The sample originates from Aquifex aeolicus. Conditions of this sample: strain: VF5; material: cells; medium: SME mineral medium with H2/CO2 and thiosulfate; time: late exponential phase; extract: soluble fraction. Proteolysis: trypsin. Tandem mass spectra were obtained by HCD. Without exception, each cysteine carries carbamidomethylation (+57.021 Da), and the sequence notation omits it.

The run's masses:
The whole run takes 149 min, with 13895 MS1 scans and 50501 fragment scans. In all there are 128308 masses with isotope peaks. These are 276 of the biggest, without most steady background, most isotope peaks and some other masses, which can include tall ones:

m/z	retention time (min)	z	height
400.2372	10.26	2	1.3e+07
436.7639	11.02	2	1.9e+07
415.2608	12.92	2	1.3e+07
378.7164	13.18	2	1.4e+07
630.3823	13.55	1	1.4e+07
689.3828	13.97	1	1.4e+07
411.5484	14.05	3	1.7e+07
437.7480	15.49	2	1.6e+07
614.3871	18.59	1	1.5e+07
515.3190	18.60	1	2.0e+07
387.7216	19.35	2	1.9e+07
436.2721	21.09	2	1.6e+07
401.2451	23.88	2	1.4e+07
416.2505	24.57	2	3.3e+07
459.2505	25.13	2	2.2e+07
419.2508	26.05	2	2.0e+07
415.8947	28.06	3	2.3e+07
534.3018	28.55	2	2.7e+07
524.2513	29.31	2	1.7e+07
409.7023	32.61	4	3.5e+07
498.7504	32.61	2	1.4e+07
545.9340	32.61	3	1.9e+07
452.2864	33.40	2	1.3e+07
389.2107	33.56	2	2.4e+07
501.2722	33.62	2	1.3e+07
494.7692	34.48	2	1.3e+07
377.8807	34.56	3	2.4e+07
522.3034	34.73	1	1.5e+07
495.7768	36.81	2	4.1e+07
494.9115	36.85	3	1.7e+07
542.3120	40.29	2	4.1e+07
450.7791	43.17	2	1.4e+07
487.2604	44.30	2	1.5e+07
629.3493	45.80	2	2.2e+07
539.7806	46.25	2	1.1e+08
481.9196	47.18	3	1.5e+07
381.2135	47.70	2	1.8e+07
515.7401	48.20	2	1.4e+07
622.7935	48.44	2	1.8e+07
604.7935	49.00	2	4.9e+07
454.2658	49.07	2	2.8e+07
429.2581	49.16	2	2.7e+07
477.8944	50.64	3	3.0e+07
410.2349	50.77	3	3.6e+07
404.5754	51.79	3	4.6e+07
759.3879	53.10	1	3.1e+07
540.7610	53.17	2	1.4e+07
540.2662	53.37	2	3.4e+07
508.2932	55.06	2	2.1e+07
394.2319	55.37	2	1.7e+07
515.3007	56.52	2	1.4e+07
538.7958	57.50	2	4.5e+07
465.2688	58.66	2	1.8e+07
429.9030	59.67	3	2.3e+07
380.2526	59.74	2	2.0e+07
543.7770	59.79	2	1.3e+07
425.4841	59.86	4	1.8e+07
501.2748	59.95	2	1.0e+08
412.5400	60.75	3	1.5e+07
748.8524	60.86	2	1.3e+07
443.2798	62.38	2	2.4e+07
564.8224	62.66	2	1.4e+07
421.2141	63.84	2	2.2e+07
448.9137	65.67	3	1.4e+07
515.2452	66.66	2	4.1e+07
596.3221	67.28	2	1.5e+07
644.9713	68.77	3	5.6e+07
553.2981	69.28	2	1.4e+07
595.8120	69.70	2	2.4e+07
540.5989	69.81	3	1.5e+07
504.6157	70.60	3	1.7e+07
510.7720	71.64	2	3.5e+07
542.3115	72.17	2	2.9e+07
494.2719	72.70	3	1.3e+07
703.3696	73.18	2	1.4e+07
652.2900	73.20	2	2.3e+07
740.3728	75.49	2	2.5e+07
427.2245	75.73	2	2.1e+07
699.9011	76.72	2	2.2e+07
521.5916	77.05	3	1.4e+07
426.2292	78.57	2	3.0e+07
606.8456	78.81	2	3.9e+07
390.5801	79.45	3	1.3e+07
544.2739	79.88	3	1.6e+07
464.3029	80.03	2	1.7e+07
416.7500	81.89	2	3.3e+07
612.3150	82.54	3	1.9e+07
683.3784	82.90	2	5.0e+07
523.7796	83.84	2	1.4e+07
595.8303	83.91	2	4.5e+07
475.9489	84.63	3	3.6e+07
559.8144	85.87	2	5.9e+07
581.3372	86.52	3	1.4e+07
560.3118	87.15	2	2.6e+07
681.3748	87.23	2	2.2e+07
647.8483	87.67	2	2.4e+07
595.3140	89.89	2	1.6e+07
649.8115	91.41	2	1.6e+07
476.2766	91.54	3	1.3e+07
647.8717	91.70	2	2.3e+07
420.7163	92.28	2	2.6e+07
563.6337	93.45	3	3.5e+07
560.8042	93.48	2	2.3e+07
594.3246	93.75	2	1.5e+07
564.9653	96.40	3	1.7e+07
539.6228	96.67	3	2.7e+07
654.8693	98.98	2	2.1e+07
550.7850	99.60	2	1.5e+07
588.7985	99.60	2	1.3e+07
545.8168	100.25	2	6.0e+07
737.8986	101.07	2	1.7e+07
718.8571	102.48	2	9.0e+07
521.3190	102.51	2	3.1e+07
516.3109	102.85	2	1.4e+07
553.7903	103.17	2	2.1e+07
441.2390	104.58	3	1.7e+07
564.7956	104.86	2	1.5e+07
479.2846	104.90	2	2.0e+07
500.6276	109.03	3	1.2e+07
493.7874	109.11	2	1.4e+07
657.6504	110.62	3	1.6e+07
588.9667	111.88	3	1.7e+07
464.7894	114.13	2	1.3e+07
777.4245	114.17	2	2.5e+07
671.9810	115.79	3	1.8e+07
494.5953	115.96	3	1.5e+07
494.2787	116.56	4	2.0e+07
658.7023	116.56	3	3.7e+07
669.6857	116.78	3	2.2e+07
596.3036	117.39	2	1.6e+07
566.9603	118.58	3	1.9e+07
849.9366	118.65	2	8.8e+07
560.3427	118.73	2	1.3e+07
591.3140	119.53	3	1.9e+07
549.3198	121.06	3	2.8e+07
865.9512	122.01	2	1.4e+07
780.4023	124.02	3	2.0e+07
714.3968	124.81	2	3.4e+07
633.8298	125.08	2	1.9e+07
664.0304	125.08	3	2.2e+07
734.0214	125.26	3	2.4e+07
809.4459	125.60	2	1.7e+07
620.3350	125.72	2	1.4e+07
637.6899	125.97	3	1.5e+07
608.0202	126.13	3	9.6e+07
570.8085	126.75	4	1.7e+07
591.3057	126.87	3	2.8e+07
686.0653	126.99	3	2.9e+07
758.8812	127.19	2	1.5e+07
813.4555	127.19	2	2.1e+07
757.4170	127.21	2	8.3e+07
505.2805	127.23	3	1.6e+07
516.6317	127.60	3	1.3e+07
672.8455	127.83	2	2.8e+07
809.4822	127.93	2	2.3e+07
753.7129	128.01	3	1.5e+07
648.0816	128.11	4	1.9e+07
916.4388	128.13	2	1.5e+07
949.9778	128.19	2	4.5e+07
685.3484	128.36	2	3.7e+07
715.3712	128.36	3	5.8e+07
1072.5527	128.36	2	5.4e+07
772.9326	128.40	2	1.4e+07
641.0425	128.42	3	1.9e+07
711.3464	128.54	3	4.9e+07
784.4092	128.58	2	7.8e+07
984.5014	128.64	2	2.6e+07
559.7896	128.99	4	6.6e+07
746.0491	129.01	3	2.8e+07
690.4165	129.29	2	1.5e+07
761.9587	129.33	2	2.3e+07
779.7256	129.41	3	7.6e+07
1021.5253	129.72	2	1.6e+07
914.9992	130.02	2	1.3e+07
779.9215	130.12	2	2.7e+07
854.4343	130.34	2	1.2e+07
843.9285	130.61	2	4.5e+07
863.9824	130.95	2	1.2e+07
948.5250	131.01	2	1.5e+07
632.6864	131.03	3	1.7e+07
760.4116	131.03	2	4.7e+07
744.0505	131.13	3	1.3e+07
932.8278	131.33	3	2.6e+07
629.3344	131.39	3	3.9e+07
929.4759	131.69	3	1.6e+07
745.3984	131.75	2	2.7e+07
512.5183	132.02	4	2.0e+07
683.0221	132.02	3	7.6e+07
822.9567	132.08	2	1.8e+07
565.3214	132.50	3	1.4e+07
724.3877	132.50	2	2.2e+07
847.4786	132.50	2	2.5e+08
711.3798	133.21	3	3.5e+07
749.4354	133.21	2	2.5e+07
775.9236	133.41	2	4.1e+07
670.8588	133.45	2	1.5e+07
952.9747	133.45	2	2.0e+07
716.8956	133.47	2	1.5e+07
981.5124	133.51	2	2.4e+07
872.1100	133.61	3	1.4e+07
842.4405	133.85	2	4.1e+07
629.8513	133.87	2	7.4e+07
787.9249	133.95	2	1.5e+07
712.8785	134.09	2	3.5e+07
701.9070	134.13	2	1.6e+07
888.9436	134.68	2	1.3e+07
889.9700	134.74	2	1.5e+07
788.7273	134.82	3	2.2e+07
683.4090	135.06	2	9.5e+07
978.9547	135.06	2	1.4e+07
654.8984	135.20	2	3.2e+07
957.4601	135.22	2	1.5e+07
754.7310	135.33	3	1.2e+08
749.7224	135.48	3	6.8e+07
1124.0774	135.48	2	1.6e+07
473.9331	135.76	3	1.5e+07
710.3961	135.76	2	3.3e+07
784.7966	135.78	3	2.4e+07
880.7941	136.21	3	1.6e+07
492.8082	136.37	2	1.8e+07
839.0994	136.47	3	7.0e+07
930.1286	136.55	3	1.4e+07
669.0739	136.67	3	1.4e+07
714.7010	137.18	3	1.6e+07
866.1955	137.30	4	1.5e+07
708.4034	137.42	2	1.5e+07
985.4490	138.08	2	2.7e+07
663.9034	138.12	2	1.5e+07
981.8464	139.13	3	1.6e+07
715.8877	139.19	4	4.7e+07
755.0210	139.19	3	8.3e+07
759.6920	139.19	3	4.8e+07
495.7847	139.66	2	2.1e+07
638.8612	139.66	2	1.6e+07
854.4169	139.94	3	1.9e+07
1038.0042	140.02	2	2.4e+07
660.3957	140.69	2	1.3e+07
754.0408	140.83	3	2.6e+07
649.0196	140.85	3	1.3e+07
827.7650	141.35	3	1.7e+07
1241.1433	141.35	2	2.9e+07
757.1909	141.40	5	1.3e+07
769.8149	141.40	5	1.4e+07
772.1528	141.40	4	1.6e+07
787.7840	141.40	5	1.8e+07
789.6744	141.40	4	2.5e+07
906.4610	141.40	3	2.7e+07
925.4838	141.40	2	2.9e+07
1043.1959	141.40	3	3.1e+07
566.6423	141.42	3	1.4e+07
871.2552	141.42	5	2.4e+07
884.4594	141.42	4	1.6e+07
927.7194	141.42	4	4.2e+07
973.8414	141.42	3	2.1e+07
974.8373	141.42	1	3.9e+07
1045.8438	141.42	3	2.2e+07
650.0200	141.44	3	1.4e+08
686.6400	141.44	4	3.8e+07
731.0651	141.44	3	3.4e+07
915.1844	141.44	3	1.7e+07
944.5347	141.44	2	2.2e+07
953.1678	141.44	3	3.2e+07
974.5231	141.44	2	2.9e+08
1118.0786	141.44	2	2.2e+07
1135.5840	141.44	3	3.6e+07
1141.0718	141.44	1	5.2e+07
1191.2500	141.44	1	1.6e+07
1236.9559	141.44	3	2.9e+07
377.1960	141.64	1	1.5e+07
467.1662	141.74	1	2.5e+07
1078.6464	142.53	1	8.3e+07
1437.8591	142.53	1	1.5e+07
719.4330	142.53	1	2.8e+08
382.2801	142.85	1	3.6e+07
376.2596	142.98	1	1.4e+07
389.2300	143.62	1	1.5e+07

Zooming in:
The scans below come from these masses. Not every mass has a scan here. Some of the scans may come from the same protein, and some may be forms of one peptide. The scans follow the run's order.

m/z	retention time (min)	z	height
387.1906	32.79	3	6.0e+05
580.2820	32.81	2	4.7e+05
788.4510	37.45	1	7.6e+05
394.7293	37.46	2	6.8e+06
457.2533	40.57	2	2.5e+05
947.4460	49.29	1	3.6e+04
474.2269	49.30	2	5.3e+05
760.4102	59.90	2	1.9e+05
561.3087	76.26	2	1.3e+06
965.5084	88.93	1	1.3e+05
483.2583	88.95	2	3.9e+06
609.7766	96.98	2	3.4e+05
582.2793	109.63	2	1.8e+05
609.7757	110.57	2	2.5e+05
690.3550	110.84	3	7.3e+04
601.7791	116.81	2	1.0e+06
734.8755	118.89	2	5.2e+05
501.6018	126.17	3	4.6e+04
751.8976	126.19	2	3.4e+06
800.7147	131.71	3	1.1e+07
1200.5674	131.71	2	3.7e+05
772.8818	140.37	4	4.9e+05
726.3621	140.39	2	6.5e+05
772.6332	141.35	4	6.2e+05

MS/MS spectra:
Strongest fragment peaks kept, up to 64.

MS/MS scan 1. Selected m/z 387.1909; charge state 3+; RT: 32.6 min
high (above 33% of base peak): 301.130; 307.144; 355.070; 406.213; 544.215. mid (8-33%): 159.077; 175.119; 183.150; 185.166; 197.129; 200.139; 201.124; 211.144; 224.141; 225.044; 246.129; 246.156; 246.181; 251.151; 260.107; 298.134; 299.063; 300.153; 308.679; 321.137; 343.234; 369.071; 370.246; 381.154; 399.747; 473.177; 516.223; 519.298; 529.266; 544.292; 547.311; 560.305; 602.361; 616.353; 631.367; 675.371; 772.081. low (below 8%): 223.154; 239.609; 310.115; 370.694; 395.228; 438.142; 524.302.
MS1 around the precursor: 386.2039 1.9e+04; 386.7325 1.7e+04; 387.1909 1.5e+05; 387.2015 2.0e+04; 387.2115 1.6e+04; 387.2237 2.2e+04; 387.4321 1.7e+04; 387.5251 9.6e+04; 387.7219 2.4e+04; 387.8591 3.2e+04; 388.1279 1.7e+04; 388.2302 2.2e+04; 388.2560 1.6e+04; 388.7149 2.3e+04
Assignments:
PL-CO internal 183.150
PL internal 211.144
VC internal 260.107
b2 301.130
y2 307.144
y5²⁺ 308.679
HGD internal 310.115
b6²⁺ 321.137
HGDA internal 381.154
y3 406.213
b4 473.177
a5 516.223
y4 519.298
b5 544.215
y5 616.353
Leading candidate: YHGDAPLVCK
Reliability: near certain

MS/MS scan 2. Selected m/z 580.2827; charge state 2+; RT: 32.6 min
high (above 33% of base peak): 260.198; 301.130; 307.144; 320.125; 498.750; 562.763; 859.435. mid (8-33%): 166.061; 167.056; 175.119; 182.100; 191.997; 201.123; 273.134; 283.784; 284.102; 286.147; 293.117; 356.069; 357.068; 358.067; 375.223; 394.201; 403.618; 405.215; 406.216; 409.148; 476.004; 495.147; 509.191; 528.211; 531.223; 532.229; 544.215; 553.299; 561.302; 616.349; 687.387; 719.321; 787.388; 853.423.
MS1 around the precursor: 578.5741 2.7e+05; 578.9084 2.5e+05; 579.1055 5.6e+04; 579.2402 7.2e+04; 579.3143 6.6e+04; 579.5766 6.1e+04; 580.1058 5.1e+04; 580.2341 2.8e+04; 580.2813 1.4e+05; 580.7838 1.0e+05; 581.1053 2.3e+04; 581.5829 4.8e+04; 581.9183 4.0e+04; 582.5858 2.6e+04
The same neutral mass as scan 1, at another charge and at about the same time. Shared peaks include that scan's b2, b5, y2, y3 and y5.
Assignments:
a2 273.134
b2 301.130
y2 307.144
y3 406.216
y9²⁺ 498.750
b5 544.215
y5 616.349
y6 687.387
b8 853.423
y8 859.435
Leading candidate: YHGDAPLVCK
Reliability: near certain

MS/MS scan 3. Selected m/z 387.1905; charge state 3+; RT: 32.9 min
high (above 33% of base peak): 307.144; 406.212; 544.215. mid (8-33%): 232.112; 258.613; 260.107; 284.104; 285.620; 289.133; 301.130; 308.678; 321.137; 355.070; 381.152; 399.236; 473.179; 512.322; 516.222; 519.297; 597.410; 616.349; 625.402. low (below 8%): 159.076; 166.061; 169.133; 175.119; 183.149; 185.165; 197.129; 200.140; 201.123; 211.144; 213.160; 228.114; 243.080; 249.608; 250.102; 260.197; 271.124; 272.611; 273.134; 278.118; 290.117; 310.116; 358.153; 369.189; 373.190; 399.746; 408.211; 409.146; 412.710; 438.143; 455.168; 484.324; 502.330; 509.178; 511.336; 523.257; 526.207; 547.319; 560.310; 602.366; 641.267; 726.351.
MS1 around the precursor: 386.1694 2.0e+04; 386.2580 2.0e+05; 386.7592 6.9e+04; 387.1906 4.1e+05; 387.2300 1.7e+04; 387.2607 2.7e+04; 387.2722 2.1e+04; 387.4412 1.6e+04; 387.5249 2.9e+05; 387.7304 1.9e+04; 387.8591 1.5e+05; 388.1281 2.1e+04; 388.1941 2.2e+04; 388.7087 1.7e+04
The same neutral mass as scan 2, in a different charge state and at about the same time. The peaks in common include that scan's b2, b5, y2, y3 and y5.
Assignments:
PL-CO internal 183.149
LV-CO internal 185.165
PL internal 211.144
LV internal 213.160
VC-CO internal 232.112
VC internal 260.107
b5²⁺ 272.611
a2 273.134
y2-H2O 289.133
y2-NH3 290.117
b2 301.130
y2 307.144
y5²⁺ 308.678
HGD internal 310.116
b6²⁺ 321.137
b3 358.153
LVC internal 373.190
HGDA internal 381.152
y3 406.212
b4-H2O 455.168
b4 473.179
a5 516.222
y4 519.297
b5-H2O 526.207
b5 544.215
y5 616.349
b6 641.267
Leading candidate: YHGDAPLVCK
Reliability: near certain

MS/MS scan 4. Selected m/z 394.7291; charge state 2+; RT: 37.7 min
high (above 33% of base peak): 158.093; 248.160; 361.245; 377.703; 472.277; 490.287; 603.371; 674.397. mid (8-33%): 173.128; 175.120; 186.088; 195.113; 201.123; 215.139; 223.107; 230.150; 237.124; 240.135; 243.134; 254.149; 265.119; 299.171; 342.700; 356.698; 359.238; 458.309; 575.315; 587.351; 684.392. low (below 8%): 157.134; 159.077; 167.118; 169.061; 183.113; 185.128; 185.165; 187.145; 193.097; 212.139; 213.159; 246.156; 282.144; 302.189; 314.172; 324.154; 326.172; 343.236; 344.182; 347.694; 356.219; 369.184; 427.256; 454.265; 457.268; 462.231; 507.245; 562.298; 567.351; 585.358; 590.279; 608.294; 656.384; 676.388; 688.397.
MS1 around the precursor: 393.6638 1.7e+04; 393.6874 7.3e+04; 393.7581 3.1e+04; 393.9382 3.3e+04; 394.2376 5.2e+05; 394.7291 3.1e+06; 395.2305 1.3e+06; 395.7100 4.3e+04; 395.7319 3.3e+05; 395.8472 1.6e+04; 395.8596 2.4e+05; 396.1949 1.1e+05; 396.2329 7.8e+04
Assignments:
AL-CO internal 157.134
a2 158.093
b2-NH3 169.061
AL internal 185.128
b2 186.088
LT-CO internal 187.145
LT internal 215.139
y2-H2O 230.150
LE internal 243.134
y2 248.160
b3-NH3 282.144
b3 299.171
y5²⁺ 302.189
ALE internal 314.172
ELT-H2O internal 326.172
y3-H2O 343.236
ELT internal 344.182
LEL internal 356.219
y3 361.245
ALEL internal 427.256
LELT internal 457.268
y4-H2O 472.277
y4 490.287
y5-H2O 585.358
y5 603.371
Leading candidate: NALELTK
Reliability: near certain

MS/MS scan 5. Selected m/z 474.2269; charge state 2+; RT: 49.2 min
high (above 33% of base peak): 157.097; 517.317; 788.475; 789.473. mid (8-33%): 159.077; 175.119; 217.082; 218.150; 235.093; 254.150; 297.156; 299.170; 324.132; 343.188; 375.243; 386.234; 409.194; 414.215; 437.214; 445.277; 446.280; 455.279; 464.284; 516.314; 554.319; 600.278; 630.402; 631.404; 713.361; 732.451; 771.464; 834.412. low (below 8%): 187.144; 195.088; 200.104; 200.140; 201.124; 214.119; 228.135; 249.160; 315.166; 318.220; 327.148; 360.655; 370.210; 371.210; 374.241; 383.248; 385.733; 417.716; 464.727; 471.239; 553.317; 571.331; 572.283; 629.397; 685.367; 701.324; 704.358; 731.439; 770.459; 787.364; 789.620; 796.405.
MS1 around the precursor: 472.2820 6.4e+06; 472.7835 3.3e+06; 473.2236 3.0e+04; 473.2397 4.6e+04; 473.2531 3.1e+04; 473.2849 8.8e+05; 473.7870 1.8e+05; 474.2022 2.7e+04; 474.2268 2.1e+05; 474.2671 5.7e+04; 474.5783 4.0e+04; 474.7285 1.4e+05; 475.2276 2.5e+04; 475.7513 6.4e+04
Assignments:
y2-H2O 217.082
y2 235.093
a2 249.160
y6-H2O²⁺ 327.148
b3 414.215
b4 471.239
a5 572.283
b5 600.278
a6 685.367
b6 713.361
b7-H2O 796.405
Leading candidate: YLHGELTD
Reliability: very likely

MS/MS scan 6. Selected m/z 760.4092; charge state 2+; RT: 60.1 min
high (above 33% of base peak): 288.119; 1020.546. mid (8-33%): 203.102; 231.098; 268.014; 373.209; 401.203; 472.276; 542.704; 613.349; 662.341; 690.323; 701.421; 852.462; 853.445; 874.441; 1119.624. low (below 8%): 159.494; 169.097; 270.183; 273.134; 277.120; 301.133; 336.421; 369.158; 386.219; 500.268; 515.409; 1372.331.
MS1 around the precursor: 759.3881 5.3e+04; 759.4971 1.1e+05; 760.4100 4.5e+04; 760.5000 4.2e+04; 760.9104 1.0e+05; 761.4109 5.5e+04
Assignments:
PA internal 169.097
a2 203.102
b2 231.098
GIV internal 270.183
b3 288.119
a4 373.209
b4 401.203
a5 472.276
b5 500.268
y8 852.462
y10 1020.546
y11 1119.624
Leading candidate: TEGIVPAPESAHAIK
Reliability: very likely

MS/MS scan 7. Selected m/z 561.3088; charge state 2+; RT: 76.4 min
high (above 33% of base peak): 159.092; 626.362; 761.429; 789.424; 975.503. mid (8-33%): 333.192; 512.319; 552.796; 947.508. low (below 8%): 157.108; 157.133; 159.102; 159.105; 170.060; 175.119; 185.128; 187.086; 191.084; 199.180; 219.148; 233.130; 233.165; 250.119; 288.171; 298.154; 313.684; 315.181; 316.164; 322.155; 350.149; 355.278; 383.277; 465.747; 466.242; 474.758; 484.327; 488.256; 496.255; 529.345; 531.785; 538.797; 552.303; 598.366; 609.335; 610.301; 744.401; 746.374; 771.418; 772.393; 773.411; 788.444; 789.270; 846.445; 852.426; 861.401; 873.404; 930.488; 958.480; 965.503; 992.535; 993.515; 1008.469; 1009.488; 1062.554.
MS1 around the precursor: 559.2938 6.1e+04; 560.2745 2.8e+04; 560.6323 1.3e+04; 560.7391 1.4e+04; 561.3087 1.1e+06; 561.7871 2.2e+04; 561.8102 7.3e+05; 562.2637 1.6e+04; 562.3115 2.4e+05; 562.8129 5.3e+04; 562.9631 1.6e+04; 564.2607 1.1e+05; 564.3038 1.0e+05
Assignments:
Imm-W 159.092
b5²⁺ 313.684
y2-H2O 315.181
y2-NH3 316.164
YW-CO internal 322.155
y2 333.192
YW internal 350.149
a3 355.278
b3 383.277
a4 484.327
b7²⁺ 488.256
y3 496.255
b4 512.319
precursor-H2O²⁺ 552.303
precursor-NH3²⁺ 552.796
a5 598.366
b5-NH3 609.335
y4 610.301
b5 626.362
a6 761.429
b6-H2O 771.418
b6-NH3 772.393
b6 789.424
y6 852.426
a7 947.508
b7-NH3 958.480
y7 965.503
b7 975.503
Leading candidate: RLLENYWK
Reliability: near certain

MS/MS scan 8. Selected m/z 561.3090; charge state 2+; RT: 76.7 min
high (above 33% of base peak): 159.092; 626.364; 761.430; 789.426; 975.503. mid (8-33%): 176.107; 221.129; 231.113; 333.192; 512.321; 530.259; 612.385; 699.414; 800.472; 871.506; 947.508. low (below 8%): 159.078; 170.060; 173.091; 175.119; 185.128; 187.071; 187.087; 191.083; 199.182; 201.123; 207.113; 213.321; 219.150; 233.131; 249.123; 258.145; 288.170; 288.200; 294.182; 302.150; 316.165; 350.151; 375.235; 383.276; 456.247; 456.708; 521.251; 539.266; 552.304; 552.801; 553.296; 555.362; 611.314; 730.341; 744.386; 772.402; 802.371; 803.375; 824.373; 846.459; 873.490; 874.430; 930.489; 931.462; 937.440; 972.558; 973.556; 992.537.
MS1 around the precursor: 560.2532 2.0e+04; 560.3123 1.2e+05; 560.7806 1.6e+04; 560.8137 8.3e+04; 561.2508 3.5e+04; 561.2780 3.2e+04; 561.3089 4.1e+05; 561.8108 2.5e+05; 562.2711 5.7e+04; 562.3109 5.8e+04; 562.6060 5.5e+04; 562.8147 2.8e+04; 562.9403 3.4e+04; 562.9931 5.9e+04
Same precursor as scan 7 and at about the same time. Recurring here: that scan's b3, b4, b5, b6, b7 and y2.
Assignments:
Imm-W 159.092
y2-NH3 316.165
y2 333.192
YW internal 350.151
b3 383.276
b4 512.321
precursor-H2O²⁺ 552.304
precursor-NH3²⁺ 552.801
b5 626.364
a6 761.430
b6-NH3 772.402
b6 789.426
y7-H2O 947.508
b7 975.503
Leading candidate: RLLENYWK
Reliability: very likely

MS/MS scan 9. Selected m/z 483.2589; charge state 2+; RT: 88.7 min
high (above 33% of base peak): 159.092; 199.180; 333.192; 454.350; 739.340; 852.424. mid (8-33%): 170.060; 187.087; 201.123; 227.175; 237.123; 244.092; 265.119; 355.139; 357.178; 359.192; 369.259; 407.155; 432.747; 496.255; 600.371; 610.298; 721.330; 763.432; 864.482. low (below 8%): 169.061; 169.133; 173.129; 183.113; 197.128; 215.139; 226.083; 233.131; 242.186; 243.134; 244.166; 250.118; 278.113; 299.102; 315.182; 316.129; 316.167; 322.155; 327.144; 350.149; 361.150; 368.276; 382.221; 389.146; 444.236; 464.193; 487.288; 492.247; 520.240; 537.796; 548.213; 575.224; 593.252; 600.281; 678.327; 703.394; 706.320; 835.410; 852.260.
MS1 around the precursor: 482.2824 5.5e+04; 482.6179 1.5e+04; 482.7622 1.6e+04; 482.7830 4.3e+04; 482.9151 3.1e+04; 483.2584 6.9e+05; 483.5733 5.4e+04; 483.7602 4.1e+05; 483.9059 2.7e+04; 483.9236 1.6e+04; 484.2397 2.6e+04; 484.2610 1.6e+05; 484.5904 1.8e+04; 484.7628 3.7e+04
Against scan 7, the neutral mass is about 156.10 Da lighter. Recurring here: scan 7's y2, y3, y4 and y6. Moved by the same mass: that scan's b3 to 227.175 (b2 here).
Assignments:
Imm-W 159.092
a2 199.180
LE-CO internal 215.139
EN-H2O internal 226.083
b2 227.175
LE internal 243.134
EN internal 244.092
NY-CO internal 250.118
NY internal 278.113
y2-H2O 315.182
y2-NH3 316.167
YW-CO internal 322.155
y2 333.192
YW internal 350.149
LEN internal 357.178
ENY-H2O internal 389.146
ENY internal 407.155
NYW internal 464.193
y3 496.255
LENY internal 520.240
y4 610.298
y5-H2O 721.330
y5 739.340
y6 852.424
Leading candidate: LLENYWK
Reliability: near certain

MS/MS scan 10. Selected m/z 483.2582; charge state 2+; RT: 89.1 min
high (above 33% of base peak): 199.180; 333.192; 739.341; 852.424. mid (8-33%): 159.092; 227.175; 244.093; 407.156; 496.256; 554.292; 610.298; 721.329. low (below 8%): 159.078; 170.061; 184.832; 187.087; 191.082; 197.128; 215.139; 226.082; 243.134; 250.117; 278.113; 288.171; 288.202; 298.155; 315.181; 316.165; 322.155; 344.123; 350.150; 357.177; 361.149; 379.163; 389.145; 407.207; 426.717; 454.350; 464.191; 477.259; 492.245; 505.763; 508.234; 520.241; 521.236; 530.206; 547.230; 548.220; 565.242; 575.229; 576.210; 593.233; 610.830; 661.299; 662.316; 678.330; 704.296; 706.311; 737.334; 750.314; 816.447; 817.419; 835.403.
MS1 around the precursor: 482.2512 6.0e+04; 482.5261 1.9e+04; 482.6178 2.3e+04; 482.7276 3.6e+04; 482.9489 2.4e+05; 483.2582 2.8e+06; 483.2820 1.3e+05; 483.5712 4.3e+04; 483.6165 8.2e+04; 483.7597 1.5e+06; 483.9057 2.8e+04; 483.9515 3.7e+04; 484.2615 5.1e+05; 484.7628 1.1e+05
Same precursor as scan 9 and at about the same time. The peaks in common include scan 9's b2, y2, y3, y4, y5 and y6.
Assignments:
Imm-W 159.092
a2 199.180
LE-CO internal 215.139
EN-H2O internal 226.082
b2 227.175
LE internal 243.134
EN internal 244.093
NY-CO internal 250.117
NY internal 278.113
y2-H2O 315.181
y2-NH3 316.165
YW-CO internal 322.155
y2 333.192
YW internal 350.150
LEN internal 357.177
ENY-H2O internal 389.145
ENY internal 407.156
y6²⁺ 426.717
NYW internal 464.191
y3 496.256
LENY internal 520.241
ENYW internal 593.233
y4 610.298
y5-H2O 721.329
y5 739.341
y6-NH3 835.403
y6 852.424
Leading candidate: LLENYWK
Reliability: near certain

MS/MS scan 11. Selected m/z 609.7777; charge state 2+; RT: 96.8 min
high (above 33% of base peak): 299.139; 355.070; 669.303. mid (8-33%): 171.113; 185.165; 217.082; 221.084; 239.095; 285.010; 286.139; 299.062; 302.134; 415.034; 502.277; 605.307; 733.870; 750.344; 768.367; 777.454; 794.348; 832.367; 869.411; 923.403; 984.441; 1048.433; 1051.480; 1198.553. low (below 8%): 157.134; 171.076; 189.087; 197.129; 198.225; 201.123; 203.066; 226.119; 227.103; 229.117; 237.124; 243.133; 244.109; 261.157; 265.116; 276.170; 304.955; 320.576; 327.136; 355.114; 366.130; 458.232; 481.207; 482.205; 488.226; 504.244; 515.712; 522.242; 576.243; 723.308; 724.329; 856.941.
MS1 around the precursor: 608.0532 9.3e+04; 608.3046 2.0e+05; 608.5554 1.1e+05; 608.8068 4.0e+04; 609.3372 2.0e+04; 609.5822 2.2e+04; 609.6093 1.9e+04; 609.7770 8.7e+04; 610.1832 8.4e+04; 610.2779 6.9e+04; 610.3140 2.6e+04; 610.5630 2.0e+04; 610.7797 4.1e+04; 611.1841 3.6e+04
Assignments:
b2 171.113
b3 286.139
y8-H2O²⁺ 515.712
y5-CH4SO 605.307
y5 669.303
y6-CH4SO 768.367
y6 832.367
y7-CH4SO 869.411
y8-CH4SO 984.441
y8 1048.433
Leading candidate: GLDTYFEM(ox)AR
Reliability: near certain

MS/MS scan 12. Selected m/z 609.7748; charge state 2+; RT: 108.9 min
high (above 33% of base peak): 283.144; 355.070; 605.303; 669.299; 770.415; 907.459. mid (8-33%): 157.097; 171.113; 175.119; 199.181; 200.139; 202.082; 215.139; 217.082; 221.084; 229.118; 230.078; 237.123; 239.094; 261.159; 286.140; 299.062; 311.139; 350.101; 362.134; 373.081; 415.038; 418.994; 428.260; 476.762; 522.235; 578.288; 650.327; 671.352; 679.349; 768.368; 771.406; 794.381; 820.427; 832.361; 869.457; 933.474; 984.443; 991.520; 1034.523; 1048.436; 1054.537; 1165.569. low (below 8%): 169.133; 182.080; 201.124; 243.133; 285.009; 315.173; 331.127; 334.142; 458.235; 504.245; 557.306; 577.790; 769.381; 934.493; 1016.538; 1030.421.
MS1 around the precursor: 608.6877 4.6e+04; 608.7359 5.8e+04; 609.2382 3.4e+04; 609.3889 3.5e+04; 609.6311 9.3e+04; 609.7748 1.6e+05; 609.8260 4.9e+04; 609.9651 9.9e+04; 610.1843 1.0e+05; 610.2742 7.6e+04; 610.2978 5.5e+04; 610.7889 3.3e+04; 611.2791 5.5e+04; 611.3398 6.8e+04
Same precursor as scan 11, but 12 min later. Recurring here: scan 11's b2, b3, y5, y6 and y8.
Assignments:
b2 171.113
y1 175.119
b3 286.140
y4-CH4SO 458.235
y4 522.235
y5-CH4SO 605.303
y5 669.299
y6-CH4SO 768.368
y6 832.361
y8-CH4SO 984.443
y8-H2O 1030.421
y8 1048.436
Leading candidate: GLDTYFEM(ox)AR
Reliability: near certain

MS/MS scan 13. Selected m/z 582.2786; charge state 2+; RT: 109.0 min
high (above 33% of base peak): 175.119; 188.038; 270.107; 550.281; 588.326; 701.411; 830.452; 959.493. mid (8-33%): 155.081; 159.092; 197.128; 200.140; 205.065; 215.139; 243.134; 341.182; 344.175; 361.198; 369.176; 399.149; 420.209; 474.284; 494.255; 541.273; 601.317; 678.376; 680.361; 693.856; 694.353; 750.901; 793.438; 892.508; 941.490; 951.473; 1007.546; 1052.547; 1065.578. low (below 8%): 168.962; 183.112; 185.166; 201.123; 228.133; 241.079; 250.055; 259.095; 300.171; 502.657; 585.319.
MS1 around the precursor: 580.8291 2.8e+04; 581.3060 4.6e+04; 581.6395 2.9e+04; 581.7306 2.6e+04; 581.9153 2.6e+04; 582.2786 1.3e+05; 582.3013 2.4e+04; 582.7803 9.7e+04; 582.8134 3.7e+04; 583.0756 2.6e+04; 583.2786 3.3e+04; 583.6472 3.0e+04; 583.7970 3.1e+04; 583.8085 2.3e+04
Assignments:
Imm-W 159.092
y1 175.119
LN-CO internal 200.140
b2 205.065
EL-CO internal 215.139
LN internal 228.133
EL internal 243.134
EE internal 259.095
b3-CH4SO 270.107
LW internal 300.171
y2-NH3 344.175
y2 361.198
b4-CH4SO 399.149
y3 474.284
precursor-CH4SO²⁺ 550.281
y4 588.326
y5 701.411
y6 830.452
y7-H2O 941.490
y7 959.493
Leading candidate: GM(ox)EELNLWR
Reliability: near certain

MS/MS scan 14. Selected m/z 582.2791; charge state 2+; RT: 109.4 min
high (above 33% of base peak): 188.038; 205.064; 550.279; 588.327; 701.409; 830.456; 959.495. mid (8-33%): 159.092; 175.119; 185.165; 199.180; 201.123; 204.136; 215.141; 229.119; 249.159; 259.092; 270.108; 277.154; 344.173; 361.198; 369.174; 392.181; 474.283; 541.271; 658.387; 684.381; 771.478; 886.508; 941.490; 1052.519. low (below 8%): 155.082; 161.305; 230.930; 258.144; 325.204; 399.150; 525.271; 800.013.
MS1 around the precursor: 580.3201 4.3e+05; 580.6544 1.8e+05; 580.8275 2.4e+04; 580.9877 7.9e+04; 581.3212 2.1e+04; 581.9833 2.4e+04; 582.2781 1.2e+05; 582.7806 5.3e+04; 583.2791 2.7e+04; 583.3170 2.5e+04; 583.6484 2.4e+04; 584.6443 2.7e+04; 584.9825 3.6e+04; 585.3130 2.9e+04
The same precursor as scan 13 and at about the same time. The peaks in common include that scan's b2, y1, y2, y3, y4, y5, y6 and y7.
Assignments:
Imm-W 159.092
y1 175.119
b2 205.064
EE internal 259.092
b3-CH4SO 270.108
y2-NH3 344.173
y2 361.198
b4-CH4SO 399.150
y3 474.283
precursor-CH4SO²⁺ 550.279
y4 588.327
y5-NH3 684.381
y5 701.409
y6 830.456
y7-H2O 941.490
y7 959.495
Leading candidate: GM(ox)EELNLWR
Reliability: near certain

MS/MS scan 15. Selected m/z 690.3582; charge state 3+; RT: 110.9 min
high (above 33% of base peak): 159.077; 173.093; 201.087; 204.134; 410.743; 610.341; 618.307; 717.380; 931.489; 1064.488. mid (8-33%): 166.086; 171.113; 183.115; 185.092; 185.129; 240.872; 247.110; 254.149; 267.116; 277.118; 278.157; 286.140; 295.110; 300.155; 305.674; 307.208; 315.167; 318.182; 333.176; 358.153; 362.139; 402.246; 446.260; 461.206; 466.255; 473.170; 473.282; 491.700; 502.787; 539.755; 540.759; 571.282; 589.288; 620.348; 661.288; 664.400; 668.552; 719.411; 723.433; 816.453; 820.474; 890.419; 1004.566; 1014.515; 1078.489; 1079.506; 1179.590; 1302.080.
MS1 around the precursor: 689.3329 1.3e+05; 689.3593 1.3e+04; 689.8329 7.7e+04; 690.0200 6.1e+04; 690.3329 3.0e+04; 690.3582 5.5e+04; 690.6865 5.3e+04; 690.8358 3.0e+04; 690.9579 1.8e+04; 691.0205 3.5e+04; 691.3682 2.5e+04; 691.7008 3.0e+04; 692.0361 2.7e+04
Assignments:
a2 267.116
b2 295.110
y6²⁺ 305.674
y4 402.246
y8²⁺ 410.743
y5 473.282
y10²⁺ 502.787
y6 610.341
y7 723.433
y8 820.474
y10 1004.566
b9 1064.488
Leading candidate: MYTLGHDFVPSPIHAGGLR picked at isotope +1
Reliability: very likely

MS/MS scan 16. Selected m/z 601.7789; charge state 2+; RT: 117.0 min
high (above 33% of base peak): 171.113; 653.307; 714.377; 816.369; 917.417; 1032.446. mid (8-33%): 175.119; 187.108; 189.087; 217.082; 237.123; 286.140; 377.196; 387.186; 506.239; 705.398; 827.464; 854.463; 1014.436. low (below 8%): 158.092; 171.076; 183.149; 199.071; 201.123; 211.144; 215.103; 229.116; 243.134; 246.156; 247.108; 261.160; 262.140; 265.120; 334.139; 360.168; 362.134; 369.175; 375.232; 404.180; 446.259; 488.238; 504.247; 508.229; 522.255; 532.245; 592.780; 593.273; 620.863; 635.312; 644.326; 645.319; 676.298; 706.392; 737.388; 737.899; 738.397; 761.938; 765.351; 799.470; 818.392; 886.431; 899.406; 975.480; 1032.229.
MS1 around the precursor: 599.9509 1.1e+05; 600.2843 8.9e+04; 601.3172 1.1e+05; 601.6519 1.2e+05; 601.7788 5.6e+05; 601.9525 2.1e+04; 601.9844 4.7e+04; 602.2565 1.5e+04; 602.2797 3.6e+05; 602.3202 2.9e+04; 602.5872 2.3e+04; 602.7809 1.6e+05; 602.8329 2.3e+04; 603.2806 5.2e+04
Against scan 12, the neutral mass is about 15.99 Da lighter. The peaks in common include scan 12's b2, b3 and y1. Moved by the same mass: scan 12's y4 to 506.239, y5 to 653.307, y6 to 816.369, y8 to 1032.446.
Assignments:
y1-NH3 158.092
b2 171.113
y1 175.119
DT-CO internal 189.087
DT-H2O internal 199.071
LD-CO internal 201.123
DT internal 217.082
LD internal 229.116
TY-CO internal 237.123
y2 246.156
TY-H2O internal 247.108
TY internal 265.120
b3 286.140
y3-NH3 360.168
b4-H2O 369.175
y3 377.196
b4 387.186
y4 506.239
b5-H2O 532.245
y5 653.307
y6 816.369
y7-H2O 899.406
y7 917.417
y8-H2O 1014.436
y8 1032.446
Leading candidate: GLDTYFEMAR
Reliability: near certain

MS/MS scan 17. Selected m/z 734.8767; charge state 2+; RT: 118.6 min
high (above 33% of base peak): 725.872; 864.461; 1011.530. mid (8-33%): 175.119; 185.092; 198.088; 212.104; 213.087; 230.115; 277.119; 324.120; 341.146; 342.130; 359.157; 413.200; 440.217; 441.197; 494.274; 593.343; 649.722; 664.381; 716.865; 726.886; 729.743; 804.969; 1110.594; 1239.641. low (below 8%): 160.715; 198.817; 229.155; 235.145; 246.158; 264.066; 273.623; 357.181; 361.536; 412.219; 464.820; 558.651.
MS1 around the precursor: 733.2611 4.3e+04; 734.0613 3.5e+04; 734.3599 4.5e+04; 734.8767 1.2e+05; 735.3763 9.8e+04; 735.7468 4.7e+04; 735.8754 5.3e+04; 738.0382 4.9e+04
Assignments:
y1 175.119
b2-H2O 212.104
b2-NH3 213.087
b2 230.115
y2 246.158
FE internal 277.119
b3-H2O 341.146
b3-NH3 342.130
b3 359.157
b4-H2O 440.217
b4-NH3 441.197
y4 494.274
y5 593.343
y6 664.381
precursor-H2O²⁺ 725.872
y8 864.461
y9 1011.530
y10 1110.594
y11 1239.641
Leading candidate: QTEVFEAAVTFAR
Reliability: near certain

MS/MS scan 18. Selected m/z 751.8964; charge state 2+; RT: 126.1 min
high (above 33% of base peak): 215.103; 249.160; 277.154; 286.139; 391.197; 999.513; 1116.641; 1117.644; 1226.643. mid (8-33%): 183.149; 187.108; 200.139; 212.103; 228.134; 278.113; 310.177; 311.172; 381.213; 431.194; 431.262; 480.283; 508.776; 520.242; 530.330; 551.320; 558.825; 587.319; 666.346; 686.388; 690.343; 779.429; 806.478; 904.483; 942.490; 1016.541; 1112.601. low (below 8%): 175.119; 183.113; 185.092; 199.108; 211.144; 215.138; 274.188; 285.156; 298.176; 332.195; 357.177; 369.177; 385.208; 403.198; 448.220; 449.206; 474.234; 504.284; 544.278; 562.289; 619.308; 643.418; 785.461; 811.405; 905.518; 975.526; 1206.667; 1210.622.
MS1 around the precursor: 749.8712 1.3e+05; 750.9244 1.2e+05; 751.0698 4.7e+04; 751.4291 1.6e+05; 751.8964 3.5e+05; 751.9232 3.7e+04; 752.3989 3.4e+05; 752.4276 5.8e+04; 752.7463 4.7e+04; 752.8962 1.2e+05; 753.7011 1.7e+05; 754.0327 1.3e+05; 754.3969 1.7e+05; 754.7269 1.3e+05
Assignments:
NL-CO internal 200.139
NL internal 228.134
a2 249.160
b2 277.154
YN internal 278.113
NLG internal 285.156
y2 310.177
DAVA internal 357.177
y3 381.213
b3 391.197
YNLG internal 448.220
GYID internal 449.206
y4 480.283
b4 504.284
b5-NH3 544.278
y5 551.320
y6 666.346
y7 779.429
y8 942.490
y9 999.513
y10 1112.601
y11 1226.643
Leading candidate: LYNLGYIDAVAYK
Reliability: near certain
Probably mixed in: DVAVPNVYIVVGQK [z=2] - b2 215.103, b3 286.139, y3 332.195, b4 385.208, y4 431.262, y5 530.330, y6 643.418, y7 806.478, y10 1116.641

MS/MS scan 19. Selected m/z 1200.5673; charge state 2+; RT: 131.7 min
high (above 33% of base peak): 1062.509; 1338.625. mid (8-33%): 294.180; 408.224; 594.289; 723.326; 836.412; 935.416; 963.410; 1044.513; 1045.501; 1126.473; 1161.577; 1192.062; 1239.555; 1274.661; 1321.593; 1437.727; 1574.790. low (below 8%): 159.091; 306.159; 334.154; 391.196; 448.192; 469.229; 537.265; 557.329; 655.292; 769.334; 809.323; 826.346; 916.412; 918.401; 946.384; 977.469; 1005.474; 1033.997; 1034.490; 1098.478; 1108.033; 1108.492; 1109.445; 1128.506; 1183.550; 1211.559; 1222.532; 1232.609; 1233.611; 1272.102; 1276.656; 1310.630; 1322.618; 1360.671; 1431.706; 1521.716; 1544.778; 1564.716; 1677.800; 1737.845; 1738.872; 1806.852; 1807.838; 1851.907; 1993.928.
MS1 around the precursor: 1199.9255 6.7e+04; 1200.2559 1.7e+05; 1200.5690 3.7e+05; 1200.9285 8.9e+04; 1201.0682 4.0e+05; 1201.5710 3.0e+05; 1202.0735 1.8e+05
Assignments:
Imm-W 159.091
y2 294.180
a2 306.159
b2 334.154
y3-NH3 391.196
y3 408.224
b3 448.192
PELE internal 469.229
y4 537.265
y5 594.289
PELEGE internal 655.292
y6 723.326
b6-NH3 809.323
b6 826.346
y7 836.412
a7 935.416
b7-NH3 946.384
b7 963.410
y17²⁺ 1033.997
y17²⁺+i 1034.490
y9 1062.509
a8 1098.478
b8-NH3 1109.445
b8 1126.473
y10 1161.577
precursor-NH3²⁺ 1192.062
a9 1211.559
b9-NH3 1222.532
b9 1239.555
y11 1274.661
a10 1310.630
b10-NH3 1321.593
b10 1338.625
y12 1437.727
b12 1564.716
y13 1574.790
b13 1677.800
y14 1737.845
b14 1806.852
y15 1851.907
Leading candidate: WFNTNYHYLVPELEGENFK
Reliability: near certain

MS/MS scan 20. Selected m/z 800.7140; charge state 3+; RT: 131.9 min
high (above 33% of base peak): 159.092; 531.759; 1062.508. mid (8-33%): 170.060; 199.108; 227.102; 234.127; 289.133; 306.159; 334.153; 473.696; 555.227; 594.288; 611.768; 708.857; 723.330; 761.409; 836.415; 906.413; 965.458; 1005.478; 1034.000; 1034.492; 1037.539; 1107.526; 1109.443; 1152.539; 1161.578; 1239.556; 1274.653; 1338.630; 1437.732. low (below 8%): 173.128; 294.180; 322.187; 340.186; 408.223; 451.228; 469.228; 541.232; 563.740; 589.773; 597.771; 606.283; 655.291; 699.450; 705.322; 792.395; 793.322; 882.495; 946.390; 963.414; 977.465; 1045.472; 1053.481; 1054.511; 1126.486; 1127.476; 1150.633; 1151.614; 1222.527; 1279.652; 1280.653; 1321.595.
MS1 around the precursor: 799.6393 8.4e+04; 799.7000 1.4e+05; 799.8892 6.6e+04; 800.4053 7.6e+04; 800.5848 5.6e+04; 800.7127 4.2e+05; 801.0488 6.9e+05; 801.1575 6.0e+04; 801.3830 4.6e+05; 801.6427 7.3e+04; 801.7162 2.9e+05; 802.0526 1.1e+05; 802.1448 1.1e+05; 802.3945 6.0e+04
The same neutral mass as scan 19, at another charge and at about the same time. Shared peaks include scan 19's y5, y6, y7, y9, y10, y11, y12 and y17²⁺.
Assignments:
Imm-W 159.092
PE-CO internal 199.108
PE internal 227.102
y5-NH3²⁺ 289.133
y2 294.180
a2 306.159
b2 334.153
PEL internal 340.186
y3 408.223
PELE internal 469.228
b7-NH3²⁺ 473.696
y9²⁺ 531.759
b8-NH3²⁺ 555.227
b8²⁺ 563.740
y5 594.288
b9-NH3²⁺ 611.768
PELEGE internal 655.291
y6-H2O 705.322
y6 723.330
y7 836.415
b7-NH3 946.390
b7 963.414
y8 965.458
y17²⁺ 1034.000
y17²⁺+i 1034.492
y9-NH3 1045.472
y9 1062.508
y18²⁺ 1107.526
b8-NH3 1109.443
b8 1126.486
y10 1161.578
b9-NH3 1222.527
b9 1239.556
y11 1274.653
b10-NH3 1321.595
b10 1338.630
y12 1437.732
Leading candidate: WFNTNYHYLVPELEGENFK
Reliability: near certain

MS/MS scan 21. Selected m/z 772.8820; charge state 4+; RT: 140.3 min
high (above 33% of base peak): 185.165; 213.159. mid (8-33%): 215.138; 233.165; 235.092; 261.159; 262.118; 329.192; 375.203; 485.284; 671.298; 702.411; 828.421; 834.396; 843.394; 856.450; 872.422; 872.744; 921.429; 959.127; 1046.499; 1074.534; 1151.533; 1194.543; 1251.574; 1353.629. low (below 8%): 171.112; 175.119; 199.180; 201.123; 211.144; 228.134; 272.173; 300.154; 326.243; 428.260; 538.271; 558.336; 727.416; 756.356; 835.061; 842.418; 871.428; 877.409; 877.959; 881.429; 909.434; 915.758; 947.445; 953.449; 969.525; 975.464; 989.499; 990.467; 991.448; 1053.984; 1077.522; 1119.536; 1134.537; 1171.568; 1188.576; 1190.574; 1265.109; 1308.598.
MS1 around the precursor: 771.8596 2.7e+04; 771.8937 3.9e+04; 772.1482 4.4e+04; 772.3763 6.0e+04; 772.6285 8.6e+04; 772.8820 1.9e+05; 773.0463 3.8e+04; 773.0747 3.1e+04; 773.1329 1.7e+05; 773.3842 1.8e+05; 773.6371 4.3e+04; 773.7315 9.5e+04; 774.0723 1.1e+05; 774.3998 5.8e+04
Assignments:
a2 185.165
LS internal 201.123
b2 213.159
LT internal 215.138
NL internal 228.134
LF-CO internal 233.165
y2 235.092
LF internal 261.159
FN internal 262.118
GEL internal 300.154
b3 326.243
LFN internal 375.203
y9²⁺ 538.271
y6 671.298
y13²⁺ 756.356
y22³⁺ 834.396
y24³⁺ 921.429
y8 947.445
y25³⁺ 959.127
y18²⁺ 1053.984
y10 1190.574
y21²⁺ 1194.543
y11 1353.629
Leading candidate: VILFNLSGHGYFDLSAYDKYLHGELTD picked at isotope +1
Reliability: likely
Other possibilities: VILFN(deam)LSGHGYFDLSAYDKYLHGELTD [long shot]
The 1 Da shift has two readings: isotope or deamidation.

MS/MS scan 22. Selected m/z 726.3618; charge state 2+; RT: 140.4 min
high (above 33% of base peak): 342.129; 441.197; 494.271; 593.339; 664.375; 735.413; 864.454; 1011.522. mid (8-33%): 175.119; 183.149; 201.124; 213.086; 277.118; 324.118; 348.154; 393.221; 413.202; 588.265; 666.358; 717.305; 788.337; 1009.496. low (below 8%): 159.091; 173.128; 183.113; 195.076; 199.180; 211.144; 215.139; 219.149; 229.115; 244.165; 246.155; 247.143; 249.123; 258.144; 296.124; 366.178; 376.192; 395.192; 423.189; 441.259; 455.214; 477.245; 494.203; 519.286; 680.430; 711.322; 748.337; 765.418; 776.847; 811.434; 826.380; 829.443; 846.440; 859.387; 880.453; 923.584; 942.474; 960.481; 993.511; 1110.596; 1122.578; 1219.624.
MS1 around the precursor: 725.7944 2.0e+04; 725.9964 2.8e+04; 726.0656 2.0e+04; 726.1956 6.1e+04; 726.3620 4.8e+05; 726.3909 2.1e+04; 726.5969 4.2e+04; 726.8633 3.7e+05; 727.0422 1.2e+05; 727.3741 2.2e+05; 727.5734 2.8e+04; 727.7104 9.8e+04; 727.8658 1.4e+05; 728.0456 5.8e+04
Relative to scan 17, this peptide measures about 17.03 Da lighter. The peaks in common include scan 17's y1, y2, y4, y5, y6, y8, y9 and y10. Moved by the same mass: that scan's b2 to 213.086, b3 to 342.129.
Assignments:
VT-CO internal 173.128
y1 175.119
VT-H2O internal 183.113
b2-H2O 195.076
VT internal 201.124
b2 213.086
VF-CO internal 219.149
EV internal 229.115
y2 246.155
VF internal 247.143
TF internal 249.123
FE internal 277.118
b3-H2O 324.118
b3 342.129
FEA internal 348.154
y3 393.221
a4 413.202
b4-H2O 423.189
b4 441.197
y4-NH3 477.245
y4 494.271
b5 588.265
y5 593.339
y6 664.375
b6 717.305
y7 735.413
b7 788.337
y8-H2O 846.440
b8 859.387
y8 864.454
y9-H2O 993.511
y9 1011.522
y10 1110.596
Leading candidate: (pyro)-QTEVFEAAVTFAR
Reliability: near certain

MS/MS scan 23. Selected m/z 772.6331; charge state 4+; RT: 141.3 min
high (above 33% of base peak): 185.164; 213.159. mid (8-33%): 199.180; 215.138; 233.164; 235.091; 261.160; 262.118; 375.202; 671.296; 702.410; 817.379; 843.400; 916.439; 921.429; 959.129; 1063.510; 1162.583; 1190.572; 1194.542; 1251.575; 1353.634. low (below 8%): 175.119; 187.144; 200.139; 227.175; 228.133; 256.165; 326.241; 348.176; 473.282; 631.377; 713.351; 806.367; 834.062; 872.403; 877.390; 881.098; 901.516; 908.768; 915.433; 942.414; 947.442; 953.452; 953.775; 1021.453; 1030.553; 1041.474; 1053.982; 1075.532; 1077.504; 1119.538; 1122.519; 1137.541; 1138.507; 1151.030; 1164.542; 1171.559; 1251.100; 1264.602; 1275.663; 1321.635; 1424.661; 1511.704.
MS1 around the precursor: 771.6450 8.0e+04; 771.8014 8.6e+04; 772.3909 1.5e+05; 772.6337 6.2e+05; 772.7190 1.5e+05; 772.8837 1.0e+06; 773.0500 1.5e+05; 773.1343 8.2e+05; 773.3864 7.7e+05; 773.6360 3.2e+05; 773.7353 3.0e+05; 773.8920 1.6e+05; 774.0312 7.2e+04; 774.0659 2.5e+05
Assignments:
a2 185.164
LT-CO internal 187.144
IL-CO internal 199.180
NL-CO internal 200.139
b2 213.159
LT internal 215.138
IL internal 227.175
NL internal 228.133
LF-CO internal 233.164
y2 235.091
LF internal 261.160
FN internal 262.118
b3 326.241
y3 348.176
LFN internal 375.202
y6 671.296
y23³⁺ 872.403
y24³⁺ 921.429
y8 947.442
y25³⁺ 959.129
y18²⁺ 1053.982
y9 1075.532
y19²⁺ 1122.519
y20²⁺ 1151.030
y10 1190.572
y21²⁺ 1194.542
y22²⁺ 1251.100
y11 1353.634
y12 1424.661
y13 1511.704
Leading candidate: VILFNLSGHGYFDLSAYDKYLHGELTD
Reliability: near certain

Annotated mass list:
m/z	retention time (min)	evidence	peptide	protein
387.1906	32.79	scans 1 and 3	YHGDAPLVCK	trpB2
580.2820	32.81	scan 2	YHGDAPLVCK	trpB2
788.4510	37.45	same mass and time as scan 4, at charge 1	NALELTK	metE
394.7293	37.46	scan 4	NALELTK	metE
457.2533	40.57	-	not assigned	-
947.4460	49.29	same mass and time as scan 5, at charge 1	YLHGELTD	trpB2
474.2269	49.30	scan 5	YLHGELTD	trpB2
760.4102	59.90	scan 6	TEGIVPAPESAHAIK	trpB2
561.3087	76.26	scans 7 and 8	RLLENYWK	metE
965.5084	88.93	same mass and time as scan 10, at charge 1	LLENYWK	metE (or a close relative)
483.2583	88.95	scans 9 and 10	LLENYWK	metE (or a close relative)
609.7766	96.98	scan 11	GLDTYFEM(ox)AR	metE
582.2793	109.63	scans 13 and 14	GM(ox)EELNLWR	metE
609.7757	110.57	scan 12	GLDTYFEM(ox)AR	metE
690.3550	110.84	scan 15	MYTLGHDFVPSPIHAGGLR picked at isotope +1	trpB2
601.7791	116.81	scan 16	GLDTYFEMAR	metE
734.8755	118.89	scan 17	QTEVFEAAVTFAR	trpB2
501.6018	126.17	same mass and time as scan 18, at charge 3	LYNLGYIDAVAYK	trpB2
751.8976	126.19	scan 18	LYNLGYIDAVAYK	trpB2
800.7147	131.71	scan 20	WFNTNYHYLVPELEGENFK	metE
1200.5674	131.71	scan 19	WFNTNYHYLVPELEGENFK	metE
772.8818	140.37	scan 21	VILFNLSGHGYFDLSAYDKYLHGELTD picked at isotope +1 (uncertain)	trpB2
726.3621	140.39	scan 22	(pyro)-QTEVFEAAVTFAR	trpB2
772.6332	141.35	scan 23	VILFNLSGHGYFDLSAYDKYLHGELTD	trpB2

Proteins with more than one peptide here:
- Scans 1, 2, 3, 5, 6, 15, 17, 18, 21, 22 and 23: 7 peptides of Tryptophan synthase beta chain 2 (trpB2, O67409). These scans cover residues 322-391 and 408-434 of its 434 residues.
- Scans 4, 7, 8, 9, 10, 11, 12, 13, 14, 16, 19 and 20: 6 peptides of 5-methyltetrahydropteroyltriglutamate--homocysteine methyltransferase (metE, O67606). These scans cover residues 20-27, 38-46, 87-96 and 99-124 of its 761 residues. 1 of the peptides could also come from a close relative.